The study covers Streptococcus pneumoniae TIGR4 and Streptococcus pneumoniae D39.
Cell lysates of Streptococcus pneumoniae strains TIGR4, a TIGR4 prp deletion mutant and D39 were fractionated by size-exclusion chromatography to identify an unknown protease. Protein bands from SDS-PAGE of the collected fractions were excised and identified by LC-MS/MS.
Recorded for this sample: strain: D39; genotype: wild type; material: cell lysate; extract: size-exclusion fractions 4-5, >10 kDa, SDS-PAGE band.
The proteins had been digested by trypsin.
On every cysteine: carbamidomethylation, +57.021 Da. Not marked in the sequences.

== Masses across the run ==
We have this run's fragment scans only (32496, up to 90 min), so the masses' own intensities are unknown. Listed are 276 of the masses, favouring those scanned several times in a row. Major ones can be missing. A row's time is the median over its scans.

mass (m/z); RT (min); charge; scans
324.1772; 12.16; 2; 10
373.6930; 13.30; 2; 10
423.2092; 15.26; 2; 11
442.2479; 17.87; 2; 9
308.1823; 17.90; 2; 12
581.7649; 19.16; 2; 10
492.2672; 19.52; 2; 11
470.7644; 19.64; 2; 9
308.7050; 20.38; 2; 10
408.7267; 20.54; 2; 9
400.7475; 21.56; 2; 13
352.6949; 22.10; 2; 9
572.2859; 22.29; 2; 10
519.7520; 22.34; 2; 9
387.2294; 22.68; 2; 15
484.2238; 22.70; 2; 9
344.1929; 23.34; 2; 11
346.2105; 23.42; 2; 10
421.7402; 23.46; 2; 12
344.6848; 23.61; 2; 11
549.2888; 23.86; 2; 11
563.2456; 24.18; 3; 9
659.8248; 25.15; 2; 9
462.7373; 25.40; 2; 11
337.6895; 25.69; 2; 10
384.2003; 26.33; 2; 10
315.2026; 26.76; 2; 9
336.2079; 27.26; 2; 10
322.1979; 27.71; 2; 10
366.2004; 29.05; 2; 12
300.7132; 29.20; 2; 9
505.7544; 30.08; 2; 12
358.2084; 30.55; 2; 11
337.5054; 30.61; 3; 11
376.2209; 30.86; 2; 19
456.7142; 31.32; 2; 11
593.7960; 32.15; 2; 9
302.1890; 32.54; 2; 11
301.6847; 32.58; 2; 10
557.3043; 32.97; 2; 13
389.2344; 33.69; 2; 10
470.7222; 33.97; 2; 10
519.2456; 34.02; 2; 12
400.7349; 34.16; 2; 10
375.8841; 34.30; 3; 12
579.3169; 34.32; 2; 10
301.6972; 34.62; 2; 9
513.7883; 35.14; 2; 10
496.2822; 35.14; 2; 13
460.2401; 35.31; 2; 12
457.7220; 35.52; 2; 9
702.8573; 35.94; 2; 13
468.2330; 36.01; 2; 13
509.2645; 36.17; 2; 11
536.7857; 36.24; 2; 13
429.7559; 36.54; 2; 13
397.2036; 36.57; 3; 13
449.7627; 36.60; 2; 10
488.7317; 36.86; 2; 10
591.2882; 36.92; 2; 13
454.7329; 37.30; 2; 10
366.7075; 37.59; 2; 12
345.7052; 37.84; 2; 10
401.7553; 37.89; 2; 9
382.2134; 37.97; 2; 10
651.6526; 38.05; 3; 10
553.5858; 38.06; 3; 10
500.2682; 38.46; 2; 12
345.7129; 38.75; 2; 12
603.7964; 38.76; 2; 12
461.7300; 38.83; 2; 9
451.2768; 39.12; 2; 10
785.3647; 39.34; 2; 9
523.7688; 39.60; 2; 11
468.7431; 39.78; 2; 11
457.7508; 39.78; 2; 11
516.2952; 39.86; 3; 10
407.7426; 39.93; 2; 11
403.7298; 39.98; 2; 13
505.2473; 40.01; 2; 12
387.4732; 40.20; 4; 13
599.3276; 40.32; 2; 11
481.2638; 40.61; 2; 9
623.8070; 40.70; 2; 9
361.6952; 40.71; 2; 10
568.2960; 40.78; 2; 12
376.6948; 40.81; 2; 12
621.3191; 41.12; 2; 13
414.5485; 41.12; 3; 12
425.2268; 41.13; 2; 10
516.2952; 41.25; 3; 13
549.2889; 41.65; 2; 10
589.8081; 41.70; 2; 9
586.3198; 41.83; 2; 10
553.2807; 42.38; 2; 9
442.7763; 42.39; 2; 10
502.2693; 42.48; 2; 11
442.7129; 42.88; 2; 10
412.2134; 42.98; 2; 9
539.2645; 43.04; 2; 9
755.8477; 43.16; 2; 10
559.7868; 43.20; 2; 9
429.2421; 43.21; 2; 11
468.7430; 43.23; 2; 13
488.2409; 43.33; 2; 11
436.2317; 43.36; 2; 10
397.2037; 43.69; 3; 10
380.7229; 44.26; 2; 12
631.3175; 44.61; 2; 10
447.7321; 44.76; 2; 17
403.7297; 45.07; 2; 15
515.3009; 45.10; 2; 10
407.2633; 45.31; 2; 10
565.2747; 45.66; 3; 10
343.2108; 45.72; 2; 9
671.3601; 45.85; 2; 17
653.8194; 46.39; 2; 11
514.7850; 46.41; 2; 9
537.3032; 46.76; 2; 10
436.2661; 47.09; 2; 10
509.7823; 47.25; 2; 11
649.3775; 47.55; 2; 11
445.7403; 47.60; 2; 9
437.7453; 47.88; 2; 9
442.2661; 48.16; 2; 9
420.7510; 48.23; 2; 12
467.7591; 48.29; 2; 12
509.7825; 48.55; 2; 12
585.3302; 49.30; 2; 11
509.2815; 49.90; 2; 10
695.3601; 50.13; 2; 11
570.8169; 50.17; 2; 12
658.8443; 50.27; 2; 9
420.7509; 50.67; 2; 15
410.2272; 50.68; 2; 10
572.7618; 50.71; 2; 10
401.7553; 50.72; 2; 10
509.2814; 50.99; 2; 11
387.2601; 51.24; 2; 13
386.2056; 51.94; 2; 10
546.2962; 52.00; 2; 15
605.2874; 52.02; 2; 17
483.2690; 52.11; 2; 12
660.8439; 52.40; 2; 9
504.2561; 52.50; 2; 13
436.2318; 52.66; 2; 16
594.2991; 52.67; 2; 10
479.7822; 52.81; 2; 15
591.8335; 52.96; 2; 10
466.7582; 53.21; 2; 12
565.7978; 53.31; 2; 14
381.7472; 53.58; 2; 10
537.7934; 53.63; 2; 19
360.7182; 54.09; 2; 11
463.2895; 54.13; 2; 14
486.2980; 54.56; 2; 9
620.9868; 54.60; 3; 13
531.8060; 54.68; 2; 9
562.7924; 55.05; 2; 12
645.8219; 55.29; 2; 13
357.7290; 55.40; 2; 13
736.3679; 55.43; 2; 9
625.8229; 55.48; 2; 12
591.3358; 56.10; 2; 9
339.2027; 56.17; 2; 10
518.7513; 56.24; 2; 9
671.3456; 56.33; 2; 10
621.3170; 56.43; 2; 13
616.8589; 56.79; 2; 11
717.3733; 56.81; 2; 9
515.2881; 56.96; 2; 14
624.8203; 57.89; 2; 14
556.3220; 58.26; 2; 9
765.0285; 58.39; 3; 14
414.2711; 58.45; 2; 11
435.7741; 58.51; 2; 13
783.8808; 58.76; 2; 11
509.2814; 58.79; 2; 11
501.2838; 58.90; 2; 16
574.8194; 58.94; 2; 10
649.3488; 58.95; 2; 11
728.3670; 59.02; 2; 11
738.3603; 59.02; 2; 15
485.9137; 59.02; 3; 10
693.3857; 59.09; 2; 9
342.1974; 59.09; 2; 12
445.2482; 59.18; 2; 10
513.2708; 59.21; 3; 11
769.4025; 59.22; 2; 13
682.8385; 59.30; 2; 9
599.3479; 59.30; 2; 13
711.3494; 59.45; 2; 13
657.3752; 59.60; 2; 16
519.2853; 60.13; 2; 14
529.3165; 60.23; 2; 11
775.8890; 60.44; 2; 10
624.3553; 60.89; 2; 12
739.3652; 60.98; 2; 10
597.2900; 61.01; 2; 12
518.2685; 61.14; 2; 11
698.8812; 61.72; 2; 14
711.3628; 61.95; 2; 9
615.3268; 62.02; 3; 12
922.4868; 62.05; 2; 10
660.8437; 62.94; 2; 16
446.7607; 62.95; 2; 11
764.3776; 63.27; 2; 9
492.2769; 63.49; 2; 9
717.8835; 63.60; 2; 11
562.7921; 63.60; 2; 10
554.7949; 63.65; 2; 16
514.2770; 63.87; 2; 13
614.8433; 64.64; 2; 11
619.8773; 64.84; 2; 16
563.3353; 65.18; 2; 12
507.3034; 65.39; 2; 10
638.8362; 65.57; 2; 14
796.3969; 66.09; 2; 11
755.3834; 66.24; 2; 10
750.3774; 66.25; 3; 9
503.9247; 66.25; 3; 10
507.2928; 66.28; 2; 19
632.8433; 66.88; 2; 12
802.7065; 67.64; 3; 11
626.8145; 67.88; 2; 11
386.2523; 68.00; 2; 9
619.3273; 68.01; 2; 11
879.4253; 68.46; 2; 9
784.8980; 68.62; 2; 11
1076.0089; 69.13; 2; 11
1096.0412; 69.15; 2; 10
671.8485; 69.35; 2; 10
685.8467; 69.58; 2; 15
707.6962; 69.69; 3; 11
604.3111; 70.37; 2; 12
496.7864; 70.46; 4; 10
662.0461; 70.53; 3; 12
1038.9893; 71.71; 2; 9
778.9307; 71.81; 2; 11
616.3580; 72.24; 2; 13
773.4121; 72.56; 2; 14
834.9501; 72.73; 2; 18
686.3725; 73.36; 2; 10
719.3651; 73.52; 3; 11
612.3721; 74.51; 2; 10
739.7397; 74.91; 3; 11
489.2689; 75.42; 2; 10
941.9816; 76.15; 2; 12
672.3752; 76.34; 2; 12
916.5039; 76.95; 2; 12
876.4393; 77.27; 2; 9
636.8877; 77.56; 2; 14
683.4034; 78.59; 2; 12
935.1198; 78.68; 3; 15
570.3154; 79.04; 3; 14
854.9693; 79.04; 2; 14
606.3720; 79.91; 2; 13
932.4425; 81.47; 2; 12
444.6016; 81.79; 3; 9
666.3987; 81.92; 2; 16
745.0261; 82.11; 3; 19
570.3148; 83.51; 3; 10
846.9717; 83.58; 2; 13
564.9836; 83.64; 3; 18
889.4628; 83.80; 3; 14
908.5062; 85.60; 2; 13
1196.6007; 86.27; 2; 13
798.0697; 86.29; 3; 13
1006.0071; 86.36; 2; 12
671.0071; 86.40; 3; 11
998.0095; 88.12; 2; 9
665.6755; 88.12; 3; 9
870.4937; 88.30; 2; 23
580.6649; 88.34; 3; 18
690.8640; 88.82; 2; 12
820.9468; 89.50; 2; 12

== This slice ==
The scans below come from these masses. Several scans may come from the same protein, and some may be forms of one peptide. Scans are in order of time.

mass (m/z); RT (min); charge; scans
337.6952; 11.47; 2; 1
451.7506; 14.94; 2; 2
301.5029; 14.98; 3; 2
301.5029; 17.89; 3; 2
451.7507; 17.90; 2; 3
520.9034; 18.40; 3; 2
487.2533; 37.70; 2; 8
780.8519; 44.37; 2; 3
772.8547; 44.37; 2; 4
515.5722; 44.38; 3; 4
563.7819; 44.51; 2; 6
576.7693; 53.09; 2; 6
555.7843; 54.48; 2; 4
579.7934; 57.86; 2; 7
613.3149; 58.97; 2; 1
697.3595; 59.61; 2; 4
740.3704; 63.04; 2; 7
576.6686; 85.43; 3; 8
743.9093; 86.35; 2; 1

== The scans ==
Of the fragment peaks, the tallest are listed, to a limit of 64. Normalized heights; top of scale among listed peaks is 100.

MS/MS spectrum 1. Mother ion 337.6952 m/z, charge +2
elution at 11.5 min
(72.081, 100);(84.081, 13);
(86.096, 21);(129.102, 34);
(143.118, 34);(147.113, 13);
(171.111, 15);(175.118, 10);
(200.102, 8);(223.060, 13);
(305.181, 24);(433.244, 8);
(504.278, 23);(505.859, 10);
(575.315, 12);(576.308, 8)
Rank 1: VAAQSAK
Match probability: 99%
Protein: Transcription termination/antitermination protein NusA (nusA, A0A0H2ZL13)
Fragment matches: 147.113 y1; 305.181 y3; 433.244 y4; 504.278 y5; 575.315 y6; 171.111 b2; 129.102 y1-H2O; 143.118 a2; 200.102 internal-AQ; 72.081 Imm-V; 84.081 Imm-K-NH3

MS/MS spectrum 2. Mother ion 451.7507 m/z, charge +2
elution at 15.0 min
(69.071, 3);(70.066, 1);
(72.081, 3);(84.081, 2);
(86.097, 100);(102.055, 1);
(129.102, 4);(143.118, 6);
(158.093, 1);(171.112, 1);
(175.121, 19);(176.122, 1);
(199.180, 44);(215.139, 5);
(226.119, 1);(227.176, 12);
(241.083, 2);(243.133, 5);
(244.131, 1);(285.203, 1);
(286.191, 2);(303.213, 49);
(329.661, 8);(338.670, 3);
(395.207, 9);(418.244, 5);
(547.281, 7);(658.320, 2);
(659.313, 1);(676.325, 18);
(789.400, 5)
Rank 1: ILEEDKR
Match probability: 99%
Protein: Transcription termination/antitermination protein NusA (nusA, A0A0H2ZL13)
Fragment matches: 175.121 y1; 303.213 y2; 418.244 y3; 547.281 y4; 676.325 y5; 338.670 y5 2+; 789.400 y6; 395.207 y6 2+; 227.176 b2; 158.093 y1-NH3; 285.203 y2-H2O; 286.191 y2-NH3; 658.320 y5-H2O; 329.661 y5-H2O 2+; 199.180 a2; 215.139 internal-LE-CO; 243.133 internal-LE; 244.131 internal-DK; 84.081 Imm-K-NH3; 86.097 Imm-L/I; 102.055 Imm-E; 176.122 y1 isotope

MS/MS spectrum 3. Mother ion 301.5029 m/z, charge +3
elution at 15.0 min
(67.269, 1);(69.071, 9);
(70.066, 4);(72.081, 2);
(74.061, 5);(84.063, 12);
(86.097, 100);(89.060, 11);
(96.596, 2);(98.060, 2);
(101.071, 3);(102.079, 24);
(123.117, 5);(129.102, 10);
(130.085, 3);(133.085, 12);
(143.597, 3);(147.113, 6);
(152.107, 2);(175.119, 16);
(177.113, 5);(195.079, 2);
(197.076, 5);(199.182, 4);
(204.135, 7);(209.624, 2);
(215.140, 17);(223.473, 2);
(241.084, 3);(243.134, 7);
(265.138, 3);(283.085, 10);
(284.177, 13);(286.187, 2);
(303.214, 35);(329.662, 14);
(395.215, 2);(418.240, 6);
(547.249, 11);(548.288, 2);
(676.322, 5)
Same neutral mass as scan 2, in a different charge state and at about the same time. Shared peaks include scan 2's y1, y2, y3 and y5.
Rank 1: ILEEDKR
Match probability: 98%
Protein: Transcription termination/antitermination protein NusA (nusA, A0A0H2ZL13)
Fragment matches: 175.119 y1; 303.214 y2; 418.240 y3; 209.624 y3 2+; 676.322 y5; 286.187 y2-NH3; 143.597 y2-NH3 2+; 265.138 y4-H2O 2+; 329.662 y5-H2O 2+; 199.182 a2; 215.140 internal-LE-CO; 243.134 internal-LE; 86.097 Imm-L/I

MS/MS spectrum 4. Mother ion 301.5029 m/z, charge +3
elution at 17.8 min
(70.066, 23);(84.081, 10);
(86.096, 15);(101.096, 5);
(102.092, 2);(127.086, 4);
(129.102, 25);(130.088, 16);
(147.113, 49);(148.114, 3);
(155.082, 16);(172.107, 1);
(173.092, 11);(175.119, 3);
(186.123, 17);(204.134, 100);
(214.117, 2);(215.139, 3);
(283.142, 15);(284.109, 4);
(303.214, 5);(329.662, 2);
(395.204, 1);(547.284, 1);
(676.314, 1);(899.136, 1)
Same precursor as scan 3, but 3 min later. Recurring here: scan 3's y1, y2 and y5.
Rank 1: ILEEDKR
Match probability: 90%
Protein: Transcription termination/antitermination protein NusA (nusA, A0A0H2ZL13)
Fragment matches: 175.119 y1; 303.214 y2; 547.284 y4; 676.314 y5; 395.204 y6 2+; 329.662 y5-H2O 2+; 84.081 Imm-K-NH3; 86.096 Imm-L/I

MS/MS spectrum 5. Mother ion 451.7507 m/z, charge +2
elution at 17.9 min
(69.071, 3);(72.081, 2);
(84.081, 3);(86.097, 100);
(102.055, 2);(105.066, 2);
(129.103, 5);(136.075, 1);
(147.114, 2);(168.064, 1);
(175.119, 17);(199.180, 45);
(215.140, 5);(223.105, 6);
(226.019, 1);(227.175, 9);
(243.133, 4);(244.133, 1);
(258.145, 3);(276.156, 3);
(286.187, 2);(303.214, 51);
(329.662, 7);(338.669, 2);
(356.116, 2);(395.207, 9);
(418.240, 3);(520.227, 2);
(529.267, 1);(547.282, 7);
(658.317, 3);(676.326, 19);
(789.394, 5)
Same precursor as scan 2, but 3 min later. Shared peaks include scan 2's b2, y1, y2, y3, y4, y5, y5 2+ and y6 2+.
Rank 1: ILEEDKR
Match probability: 99%
Protein: Transcription termination/antitermination protein NusA (nusA, A0A0H2ZL13)
Fragment matches: 175.119 y1; 303.214 y2; 418.240 y3; 547.282 y4; 676.326 y5; 338.669 y5 2+; 395.207 y6 2+; 227.175 b2; 286.187 y2-NH3; 529.267 y4-H2O; 658.317 y5-H2O; 329.662 y5-H2O 2+; 199.180 a2; 215.140 internal-LE-CO; 243.133 internal-LE; 84.081 Imm-K-NH3; 86.097 Imm-L/I; 102.055 Imm-E

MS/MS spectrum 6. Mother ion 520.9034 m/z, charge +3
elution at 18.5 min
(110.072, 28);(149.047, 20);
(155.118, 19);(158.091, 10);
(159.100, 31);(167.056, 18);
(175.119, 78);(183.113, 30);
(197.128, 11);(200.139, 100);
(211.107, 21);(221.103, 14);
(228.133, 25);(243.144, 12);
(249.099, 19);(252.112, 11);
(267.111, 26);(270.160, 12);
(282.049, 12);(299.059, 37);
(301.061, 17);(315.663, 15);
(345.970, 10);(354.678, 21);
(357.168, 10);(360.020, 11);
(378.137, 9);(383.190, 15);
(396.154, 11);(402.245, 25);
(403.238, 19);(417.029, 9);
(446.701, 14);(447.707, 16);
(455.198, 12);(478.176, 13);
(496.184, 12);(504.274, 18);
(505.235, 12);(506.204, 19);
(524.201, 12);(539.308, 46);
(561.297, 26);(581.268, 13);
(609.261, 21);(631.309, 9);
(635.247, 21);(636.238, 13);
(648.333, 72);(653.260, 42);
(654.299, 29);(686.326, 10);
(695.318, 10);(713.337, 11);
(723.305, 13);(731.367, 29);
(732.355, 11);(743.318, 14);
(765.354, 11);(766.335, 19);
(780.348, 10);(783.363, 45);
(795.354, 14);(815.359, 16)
Rank 1: EHEQEIM[+15.9949]SGTVER
Match probability: 99%
Protein: Transcription termination/antitermination protein NusA (nusA, A0A0H2ZL13)
Fragment matches: 175.119 y1; 403.238 y3; 504.274 y4; 561.297 y5; 648.333 y6; 795.354 y7; 267.111 b2; 396.154 b3; 524.201 b4; 653.260 b5; 766.335 b6; 158.091 y1-NH3; 631.309 y6-NH3; 315.663 y6-H2O 2+; 731.367 y7-CH4SO; 249.099 b2-H2O; 378.137 b3-H2O; 506.204 b4-H2O; 635.247 b5-H2O; 636.238 b5-NH3; 110.072 Imm-H

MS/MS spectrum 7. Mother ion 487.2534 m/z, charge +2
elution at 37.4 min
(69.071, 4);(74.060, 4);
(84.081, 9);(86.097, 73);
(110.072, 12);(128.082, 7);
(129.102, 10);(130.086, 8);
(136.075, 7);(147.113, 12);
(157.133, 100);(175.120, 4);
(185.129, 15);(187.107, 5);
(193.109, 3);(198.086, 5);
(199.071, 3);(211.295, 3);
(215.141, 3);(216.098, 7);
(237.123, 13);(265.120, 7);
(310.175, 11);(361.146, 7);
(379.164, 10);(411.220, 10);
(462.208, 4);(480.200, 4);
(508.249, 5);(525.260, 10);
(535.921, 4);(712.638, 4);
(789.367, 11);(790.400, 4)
Rank 1: AITYNTYK
Match probability: 99%
Protein: Transcription termination/antitermination protein NusA (nusA, A0A0H2ZL13)
Fragment matches: 147.113 y1; 310.175 y2; 411.220 y3; 525.260 y4; 789.367 y6; 185.129 b2; 129.102 y1-H2O; 130.086 y1-NH3; 508.249 y4-NH3; 157.133 a2; 198.086 internal-NT-H2O; 216.098 internal-NT; 74.060 Imm-T; 84.081 Imm-K-NH3; 86.097 Imm-L/I; 136.075 Imm-Y

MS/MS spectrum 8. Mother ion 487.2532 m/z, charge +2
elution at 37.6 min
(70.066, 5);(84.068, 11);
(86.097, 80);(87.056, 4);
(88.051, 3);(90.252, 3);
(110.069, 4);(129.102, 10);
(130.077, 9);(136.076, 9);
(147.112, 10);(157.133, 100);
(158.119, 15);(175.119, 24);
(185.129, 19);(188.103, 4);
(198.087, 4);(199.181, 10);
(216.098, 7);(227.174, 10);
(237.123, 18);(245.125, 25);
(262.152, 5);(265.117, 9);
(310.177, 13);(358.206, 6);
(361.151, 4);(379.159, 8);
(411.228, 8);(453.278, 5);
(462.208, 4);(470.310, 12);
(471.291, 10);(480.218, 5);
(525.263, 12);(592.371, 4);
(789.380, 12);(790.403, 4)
The same precursor as scan 7 and at about the same time. The peaks in common include that scan's b2, y1, y2, y3, y4 and y6.
Rank 1: AITYNTYK
Match probability: 98%
Protein: Transcription termination/antitermination protein NusA (nusA, A0A0H2ZL13)
Fragment matches: 147.112 y1; 310.177 y2; 411.228 y3; 525.263 y4; 789.380 y6; 185.129 b2; 129.102 y1-H2O; 157.133 a2; 188.103 internal-NT-CO; 198.087 internal-NT-H2O; 216.098 internal-NT; 237.123 internal-TY-CO; 265.117 internal-TY; 361.151 internal-TYN-H2O; 379.159 internal-TYN; 86.097 Imm-L/I; 87.056 Imm-N; 136.076 Imm-Y

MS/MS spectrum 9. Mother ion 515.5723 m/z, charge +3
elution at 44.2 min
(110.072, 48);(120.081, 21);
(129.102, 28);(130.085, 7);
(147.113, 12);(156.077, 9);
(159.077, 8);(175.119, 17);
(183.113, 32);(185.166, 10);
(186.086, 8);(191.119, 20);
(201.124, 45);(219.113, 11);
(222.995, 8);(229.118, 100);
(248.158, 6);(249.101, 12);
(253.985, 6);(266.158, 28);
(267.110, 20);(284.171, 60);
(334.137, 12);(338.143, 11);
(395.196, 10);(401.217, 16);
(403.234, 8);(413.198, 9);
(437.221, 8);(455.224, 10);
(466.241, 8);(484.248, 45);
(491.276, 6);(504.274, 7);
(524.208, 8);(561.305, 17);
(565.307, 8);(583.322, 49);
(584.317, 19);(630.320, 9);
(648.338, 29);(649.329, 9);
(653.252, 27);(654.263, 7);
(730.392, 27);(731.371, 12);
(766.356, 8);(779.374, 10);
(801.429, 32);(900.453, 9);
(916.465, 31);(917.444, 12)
Compared with scan 6, the neutral mass is about 15.99 Da lighter. Shared peaks include that scan's b2, b4, b5, y1, y3, y4, y5 and y6. Shifted by that mass: that scan's y7 to 779.374.
Rank 1: EHEQEIMSGTVER
Match probability: 99%
Protein: Transcription termination/antitermination protein NusA (nusA, A0A0H2ZL13)
Fragment matches: 175.119 y1; 403.234 y3; 504.274 y4; 561.305 y5; 648.338 y6; 779.374 y7; 267.110 b2; 524.208 b4; 653.252 b5; 630.320 y6-H2O; 249.101 b2-H2O; 110.072 Imm-H

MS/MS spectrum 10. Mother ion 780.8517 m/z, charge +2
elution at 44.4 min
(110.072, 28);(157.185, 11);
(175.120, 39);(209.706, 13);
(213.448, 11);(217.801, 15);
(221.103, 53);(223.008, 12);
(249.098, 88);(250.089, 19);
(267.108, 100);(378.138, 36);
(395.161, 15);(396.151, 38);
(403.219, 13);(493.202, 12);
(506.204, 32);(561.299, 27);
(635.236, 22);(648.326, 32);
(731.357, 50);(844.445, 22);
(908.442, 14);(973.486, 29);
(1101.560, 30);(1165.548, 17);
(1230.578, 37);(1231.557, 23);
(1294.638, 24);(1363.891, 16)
The same neutral mass as scan 6, in a different charge state, but 26 min later. Recurring here: that scan's b2, b3, y1, y5 and y6.
Rank 1: EHEQEIM[+15.9949]SGTVER
Match probability: 99%
Protein: Transcription termination/antitermination protein NusA (nusA, A0A0H2ZL13)
Fragment matches: 175.120 y1; 561.299 y5; 648.326 y6; 908.442 y8; 1165.548 y10; 267.108 b2; 396.151 b3; 844.445 y8-CH4SO; 973.486 y9-CH4SO; 249.098 b2-H2O; 378.138 b3-H2O; 506.204 b4-H2O; 635.236 b5-H2O; 110.072 Imm-H

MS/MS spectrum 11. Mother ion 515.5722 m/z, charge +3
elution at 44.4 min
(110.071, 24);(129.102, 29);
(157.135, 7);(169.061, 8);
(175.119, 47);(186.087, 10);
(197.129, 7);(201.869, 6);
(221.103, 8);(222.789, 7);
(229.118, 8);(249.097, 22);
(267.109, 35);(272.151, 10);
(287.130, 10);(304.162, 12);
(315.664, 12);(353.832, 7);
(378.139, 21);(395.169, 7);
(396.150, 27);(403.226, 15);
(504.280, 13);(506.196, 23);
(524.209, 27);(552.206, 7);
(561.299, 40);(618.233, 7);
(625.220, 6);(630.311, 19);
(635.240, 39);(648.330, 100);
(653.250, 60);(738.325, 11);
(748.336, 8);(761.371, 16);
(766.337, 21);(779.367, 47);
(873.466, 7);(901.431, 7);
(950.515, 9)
Same precursor as scan 9 and at about the same time. The peaks in common include that scan's b4, b5, y1, y3, y4, y5, y6 and y7.
Rank 1: EHEQEIMSGTVER
Match probability: 99%
Protein: Transcription termination/antitermination protein NusA (nusA, A0A0H2ZL13)
Fragment matches: 175.119 y1; 304.162 y2; 403.226 y3; 504.280 y4; 561.299 y5; 648.330 y6; 779.367 y7; 267.109 b2; 396.150 b3; 524.209 b4; 653.250 b5; 766.337 b6; 287.130 y2-NH3; 272.151 y5-H2O 2+; 630.311 y6-H2O; 315.664 y6-H2O 2+; 761.371 y7-H2O; 249.097 b2-H2O; 378.139 b3-H2O; 506.196 b4-H2O; 635.240 b5-H2O; 748.336 b6-H2O; 229.118 internal-VE; 395.169 internal-HEQ; 110.071 Imm-H

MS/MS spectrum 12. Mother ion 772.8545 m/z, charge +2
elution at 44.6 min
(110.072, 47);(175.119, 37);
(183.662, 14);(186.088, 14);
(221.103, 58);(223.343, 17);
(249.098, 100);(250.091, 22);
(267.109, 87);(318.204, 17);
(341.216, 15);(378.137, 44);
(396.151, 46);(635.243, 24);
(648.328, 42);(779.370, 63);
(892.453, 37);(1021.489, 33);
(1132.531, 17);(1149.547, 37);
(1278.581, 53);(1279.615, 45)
Same neutral mass as scan 11, at another charge and at about the same time. The peaks in common include that scan's b2, b3, y1, y6 and y7.
Rank 1: EHEQEIMSGTVER
Match probability: 99%
Protein: Transcription termination/antitermination protein NusA (nusA, A0A0H2ZL13)
Fragment matches: 175.119 y1; 648.328 y6; 779.370 y7; 892.453 y8; 1021.489 y9; 1149.547 y10; 1278.581 y11; 267.109 b2; 396.151 b3; 1132.531 y10-NH3; 249.098 b2-H2O; 378.137 b3-H2O; 635.243 b5-H2O; 110.072 Imm-H

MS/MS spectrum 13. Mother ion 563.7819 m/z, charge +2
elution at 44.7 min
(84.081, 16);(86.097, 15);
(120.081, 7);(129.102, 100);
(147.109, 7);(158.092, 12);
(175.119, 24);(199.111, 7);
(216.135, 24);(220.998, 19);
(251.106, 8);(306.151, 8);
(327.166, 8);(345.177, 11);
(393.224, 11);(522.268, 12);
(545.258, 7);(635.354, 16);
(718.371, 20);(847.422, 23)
Rank 1: SKEM[+15.9949]LEAFR
Match probability: 99%
Protein: Transcription termination/antitermination protein NusA (nusA, A0A0H2ZL13)
Fragment matches: 175.119 y1; 393.224 y3; 522.268 y4; 635.354 y5; 216.135 b2; 345.177 b3; 158.092 y1-NH3; 327.166 b3-H2O; 84.081 Imm-K-NH3; 86.097 Imm-L/I; 120.081 Imm-F

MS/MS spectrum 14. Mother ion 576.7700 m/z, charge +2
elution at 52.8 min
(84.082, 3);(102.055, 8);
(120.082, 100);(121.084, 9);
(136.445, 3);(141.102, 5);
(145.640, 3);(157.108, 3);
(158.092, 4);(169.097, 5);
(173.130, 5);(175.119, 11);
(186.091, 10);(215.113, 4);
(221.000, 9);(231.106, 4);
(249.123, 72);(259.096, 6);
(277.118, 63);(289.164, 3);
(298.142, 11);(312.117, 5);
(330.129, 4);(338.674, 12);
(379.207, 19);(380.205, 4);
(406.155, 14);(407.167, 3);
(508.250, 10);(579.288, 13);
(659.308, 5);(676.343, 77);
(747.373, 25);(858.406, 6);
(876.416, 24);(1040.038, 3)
Rank 1: FEEAPAEFGR
Match probability: 99%
Protein: Transcription termination/antitermination protein NusA (nusA, A0A0H2ZL13)
Fragment matches: 175.119 y1; 379.207 y3; 508.250 y4; 579.288 y5; 676.343 y6; 338.674 y6 2+; 747.373 y7; 876.416 y8; 277.118 b2; 406.155 b3; 157.108 y1-H2O; 158.092 y1-NH3; 215.113 y2-NH3; 659.308 y6-NH3; 858.406 y8-H2O; 249.123 a2; 141.102 internal-AP-CO; 169.097 internal-AP; 312.117 internal-EEA-H2O; 330.129 internal-EEA; 102.055 Imm-E; 120.082 Imm-F; 121.084 Imm-F isotope

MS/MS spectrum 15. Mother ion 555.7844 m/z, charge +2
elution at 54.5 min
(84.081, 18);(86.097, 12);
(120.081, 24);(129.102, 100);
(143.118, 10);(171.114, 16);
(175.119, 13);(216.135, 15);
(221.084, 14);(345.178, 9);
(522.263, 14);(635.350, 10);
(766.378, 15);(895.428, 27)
Against scan 13, this peptide measures about 15.99 Da lighter. The peaks in common include scan 13's b2, b3, y1, y4 and y5.
Rank 1: SKEMLEAFR
Match probability: 99%
Protein: Transcription termination/antitermination protein NusA (nusA, A0A0H2ZL13)
Fragment matches: 175.119 y1; 522.263 y4; 635.350 y5; 766.378 y6; 895.428 y7; 216.135 b2; 345.178 b3; 84.081 Imm-K-NH3; 86.097 Imm-L/I; 120.081 Imm-F

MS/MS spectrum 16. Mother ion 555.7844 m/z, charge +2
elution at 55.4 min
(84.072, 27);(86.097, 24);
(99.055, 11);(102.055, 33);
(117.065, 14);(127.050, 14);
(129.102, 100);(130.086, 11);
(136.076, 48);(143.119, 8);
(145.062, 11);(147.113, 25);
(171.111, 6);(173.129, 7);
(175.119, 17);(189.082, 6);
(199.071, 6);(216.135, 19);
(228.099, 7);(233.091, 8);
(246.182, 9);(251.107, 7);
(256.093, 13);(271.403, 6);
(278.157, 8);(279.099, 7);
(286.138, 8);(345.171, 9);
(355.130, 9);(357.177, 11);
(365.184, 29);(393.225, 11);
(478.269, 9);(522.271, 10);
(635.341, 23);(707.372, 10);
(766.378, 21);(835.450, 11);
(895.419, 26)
Same precursor as scan 15. The peaks in common include that scan's b2, b3, y1, y4, y5, y6 and y7.
Rank 1: SKEMLEAFR
Match probability: 99%
Protein: Transcription termination/antitermination protein NusA (nusA, A0A0H2ZL13)
Fragment matches: 175.119 y1; 393.225 y3; 522.271 y4; 635.341 y5; 766.378 y6; 895.419 y7; 216.135 b2; 345.171 b3; 86.097 Imm-L/I; 102.055 Imm-E

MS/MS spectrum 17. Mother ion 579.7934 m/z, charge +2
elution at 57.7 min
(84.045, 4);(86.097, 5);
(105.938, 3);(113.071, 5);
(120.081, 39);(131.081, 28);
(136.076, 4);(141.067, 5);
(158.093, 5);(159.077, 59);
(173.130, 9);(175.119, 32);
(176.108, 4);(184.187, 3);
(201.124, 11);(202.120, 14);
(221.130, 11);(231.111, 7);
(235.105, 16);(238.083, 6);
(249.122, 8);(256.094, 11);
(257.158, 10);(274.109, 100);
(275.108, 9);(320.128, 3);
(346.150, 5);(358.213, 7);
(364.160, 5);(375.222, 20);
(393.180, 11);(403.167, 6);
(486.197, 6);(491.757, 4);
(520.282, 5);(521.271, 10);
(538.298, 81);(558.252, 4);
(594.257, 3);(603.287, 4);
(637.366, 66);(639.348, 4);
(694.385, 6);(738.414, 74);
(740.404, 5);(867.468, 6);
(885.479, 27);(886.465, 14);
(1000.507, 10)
Rank 1: TGDFTVYTVR
Match probability: 99%
Protein: Transcription termination/antitermination protein NusA (nusA, A0A0H2ZL13)
Fragment matches: 175.119 y1; 538.298 y4; 637.366 y5; 738.414 y6; 885.479 y7; 1000.507 y8; 159.077 b2; 158.093 y1-NH3; 257.158 y2-NH3; 521.271 y4-NH3; 867.468 y7-H2O; 491.757 y8-H2O 2+; 141.067 b2-H2O; 256.094 b3-H2O; 131.081 a2; 173.130 internal-TV-CO; 201.124 internal-TV; 221.130 internal-FT-CO; 231.111 internal-FT-H2O; 249.122 internal-FT; 120.081 Imm-F; 136.076 Imm-Y

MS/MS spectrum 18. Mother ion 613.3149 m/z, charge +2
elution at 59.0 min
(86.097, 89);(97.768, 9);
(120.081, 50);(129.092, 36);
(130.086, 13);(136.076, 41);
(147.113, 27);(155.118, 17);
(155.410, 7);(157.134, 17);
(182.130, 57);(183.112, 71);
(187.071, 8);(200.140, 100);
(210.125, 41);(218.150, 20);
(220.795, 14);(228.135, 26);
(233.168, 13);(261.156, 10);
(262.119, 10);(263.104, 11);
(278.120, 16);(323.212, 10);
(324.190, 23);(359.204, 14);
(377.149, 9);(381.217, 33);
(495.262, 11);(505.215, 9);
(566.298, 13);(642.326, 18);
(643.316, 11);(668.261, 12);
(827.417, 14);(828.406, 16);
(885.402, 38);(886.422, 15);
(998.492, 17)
Rank 1: QVLGADFNYAK
Match probability: 99%
Protein: Oxidoreductase, Gfo/Idh/MocA family protein (SPD_1311, A0A0H2ZN65)
Fragment matches: 147.113 y1; 218.150 y2; 381.217 y3; 495.262 y4; 642.326 y5; 885.402 y8; 998.492 y9; 228.135 b2; 130.086 y1-NH3; 210.125 b2-H2O; 323.212 b3-H2O; 324.190 b3-NH3; 566.298 b6-H2O; 827.417 b8-H2O; 200.140 a2; 187.071 internal-AD; 262.119 internal-FN; 263.104 internal-DF; 377.149 internal-DFN; 86.097 Imm-L/I; 120.081 Imm-F; 136.076 Imm-Y

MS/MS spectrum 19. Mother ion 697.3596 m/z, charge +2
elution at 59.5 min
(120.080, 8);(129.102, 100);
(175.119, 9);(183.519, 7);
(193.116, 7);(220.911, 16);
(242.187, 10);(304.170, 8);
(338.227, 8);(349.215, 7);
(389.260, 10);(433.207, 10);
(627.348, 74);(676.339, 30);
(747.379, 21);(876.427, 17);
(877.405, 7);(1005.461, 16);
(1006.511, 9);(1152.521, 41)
Compared with scan 14, this peptide measures about 241.18 Da heavier. Shared peaks include that scan's y1, y6, y7 and y8.
Rank 1: IKFEEAPAEFGR
Match probability: 99%
Protein: Transcription termination/antitermination protein NusA (nusA, A0A0H2ZL13)
Fragment matches: 175.119 y1; 676.339 y6; 747.379 y7; 876.427 y8; 1005.461 y9; 1152.521 y10; 242.187 b2; 389.260 b3; 120.080 Imm-F

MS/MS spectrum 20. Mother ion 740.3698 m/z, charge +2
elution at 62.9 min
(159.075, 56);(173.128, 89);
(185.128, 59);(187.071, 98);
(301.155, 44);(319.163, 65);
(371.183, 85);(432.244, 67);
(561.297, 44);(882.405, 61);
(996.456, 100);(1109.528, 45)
Rank 1: DALAINSAYELGDK
Match probability: 99%
Protein: Transcription termination/antitermination protein NusA (nusA, A0A0H2ZL13)
Fragment matches: 319.163 y3; 432.244 y4; 561.297 y5; 882.405 y8; 996.456 y9; 1109.528 y10; 187.071 b2; 301.155 y3-H2O; 159.075 a2; 185.128 internal-AL

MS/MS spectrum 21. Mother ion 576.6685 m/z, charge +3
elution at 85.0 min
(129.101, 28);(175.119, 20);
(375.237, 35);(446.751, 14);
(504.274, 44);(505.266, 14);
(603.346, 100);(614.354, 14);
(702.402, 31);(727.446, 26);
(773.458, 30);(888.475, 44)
Rank 1: IKKEDIIDAVVESLR
Match probability: 99%
Protein: Transcription termination/antitermination protein NusA (nusA, A0A0H2ZL13)
Fragment matches: 175.119 y1; 375.237 y3; 504.274 y4; 603.346 y5; 702.402 y6; 773.458 y7; 888.475 y8; 614.354 b5; 727.446 b6

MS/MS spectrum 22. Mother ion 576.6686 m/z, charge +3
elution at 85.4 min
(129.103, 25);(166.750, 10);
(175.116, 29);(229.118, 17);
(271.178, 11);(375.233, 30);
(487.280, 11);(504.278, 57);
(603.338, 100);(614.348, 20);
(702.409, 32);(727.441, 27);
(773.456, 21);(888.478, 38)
The same precursor as scan 21 and at about the same time. The peaks in common include that scan's b6, y1, y3, y4, y5, y6, y7 and y8.
Rank 1: IKKEDIIDAVVESLR
Match probability: 99%
Protein: Transcription termination/antitermination protein NusA (nusA, A0A0H2ZL13)
Fragment matches: 175.116 y1; 375.233 y3; 504.278 y4; 603.338 y5; 702.409 y6; 773.456 y7; 888.478 y8; 614.348 b5; 727.441 b6; 271.178 y2-NH3; 229.118 internal-DI

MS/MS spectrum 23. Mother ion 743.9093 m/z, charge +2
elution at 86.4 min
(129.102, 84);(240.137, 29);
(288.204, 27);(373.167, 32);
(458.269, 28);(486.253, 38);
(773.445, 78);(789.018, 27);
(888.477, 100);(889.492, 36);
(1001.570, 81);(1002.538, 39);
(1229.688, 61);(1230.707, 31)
Compared with scan 21, this peptide measures about 241.18 Da lighter. Shared peaks include scan 21's y7 and y8. Moved by the same mass: scan 21's b5 to 373.167 (b3 here).
Rank 1: KEDIIDAVVESLR
Match probability: 99%
Protein: Transcription termination/antitermination protein NusA (nusA, A0A0H2ZL13)
Fragment matches: 288.204 y2; 773.445 y7; 888.477 y8; 1001.570 y9; 1229.688 y11; 373.167 b3; 486.253 b4; 240.137 b2-H2O

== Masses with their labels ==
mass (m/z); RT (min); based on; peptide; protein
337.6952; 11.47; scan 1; VAAQSAK; nusA
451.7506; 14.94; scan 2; ILEEDKR; nusA
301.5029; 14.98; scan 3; ILEEDKR; nusA
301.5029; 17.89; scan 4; ILEEDKR; nusA
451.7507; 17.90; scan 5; ILEEDKR; nusA
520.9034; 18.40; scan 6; EHEQEIM[+15.9949]SGTVER; nusA
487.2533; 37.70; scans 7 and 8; AITYNTYK; nusA
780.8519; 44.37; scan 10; EHEQEIM[+15.9949]SGTVER; nusA
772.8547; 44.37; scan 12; EHEQEIMSGTVER; nusA
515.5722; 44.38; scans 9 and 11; EHEQEIMSGTVER; nusA
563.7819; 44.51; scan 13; SKEM[+15.9949]LEAFR; nusA
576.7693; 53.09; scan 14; FEEAPAEFGR; nusA
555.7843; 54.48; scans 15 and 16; SKEMLEAFR; nusA
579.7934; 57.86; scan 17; TGDFTVYTVR; nusA
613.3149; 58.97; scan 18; QVLGADFNYAK; Oxidoreductase, Gfo/Idh/MocA family protein (A0A0H2ZN65)
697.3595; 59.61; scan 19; IKFEEAPAEFGR; nusA
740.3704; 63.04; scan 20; DALAINSAYELGDK; nusA
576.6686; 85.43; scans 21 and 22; IKKEDIIDAVVESLR; nusA
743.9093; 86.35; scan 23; KEDIIDAVVESLR; nusA

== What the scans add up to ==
- Scans 1, 2, 3, 4, 5, 6, 7, 8, 9, 10, 11, 12, 13, 14, 15, 16, 17, 19, 20, 21, 22 and 23: 11 peptides of Transcription termination/antitermination protein NusA (nusA, A0A0H2ZL13). These scans cover residues 2-32, 53-62, 79-111 and 124-144 of its 378 residues.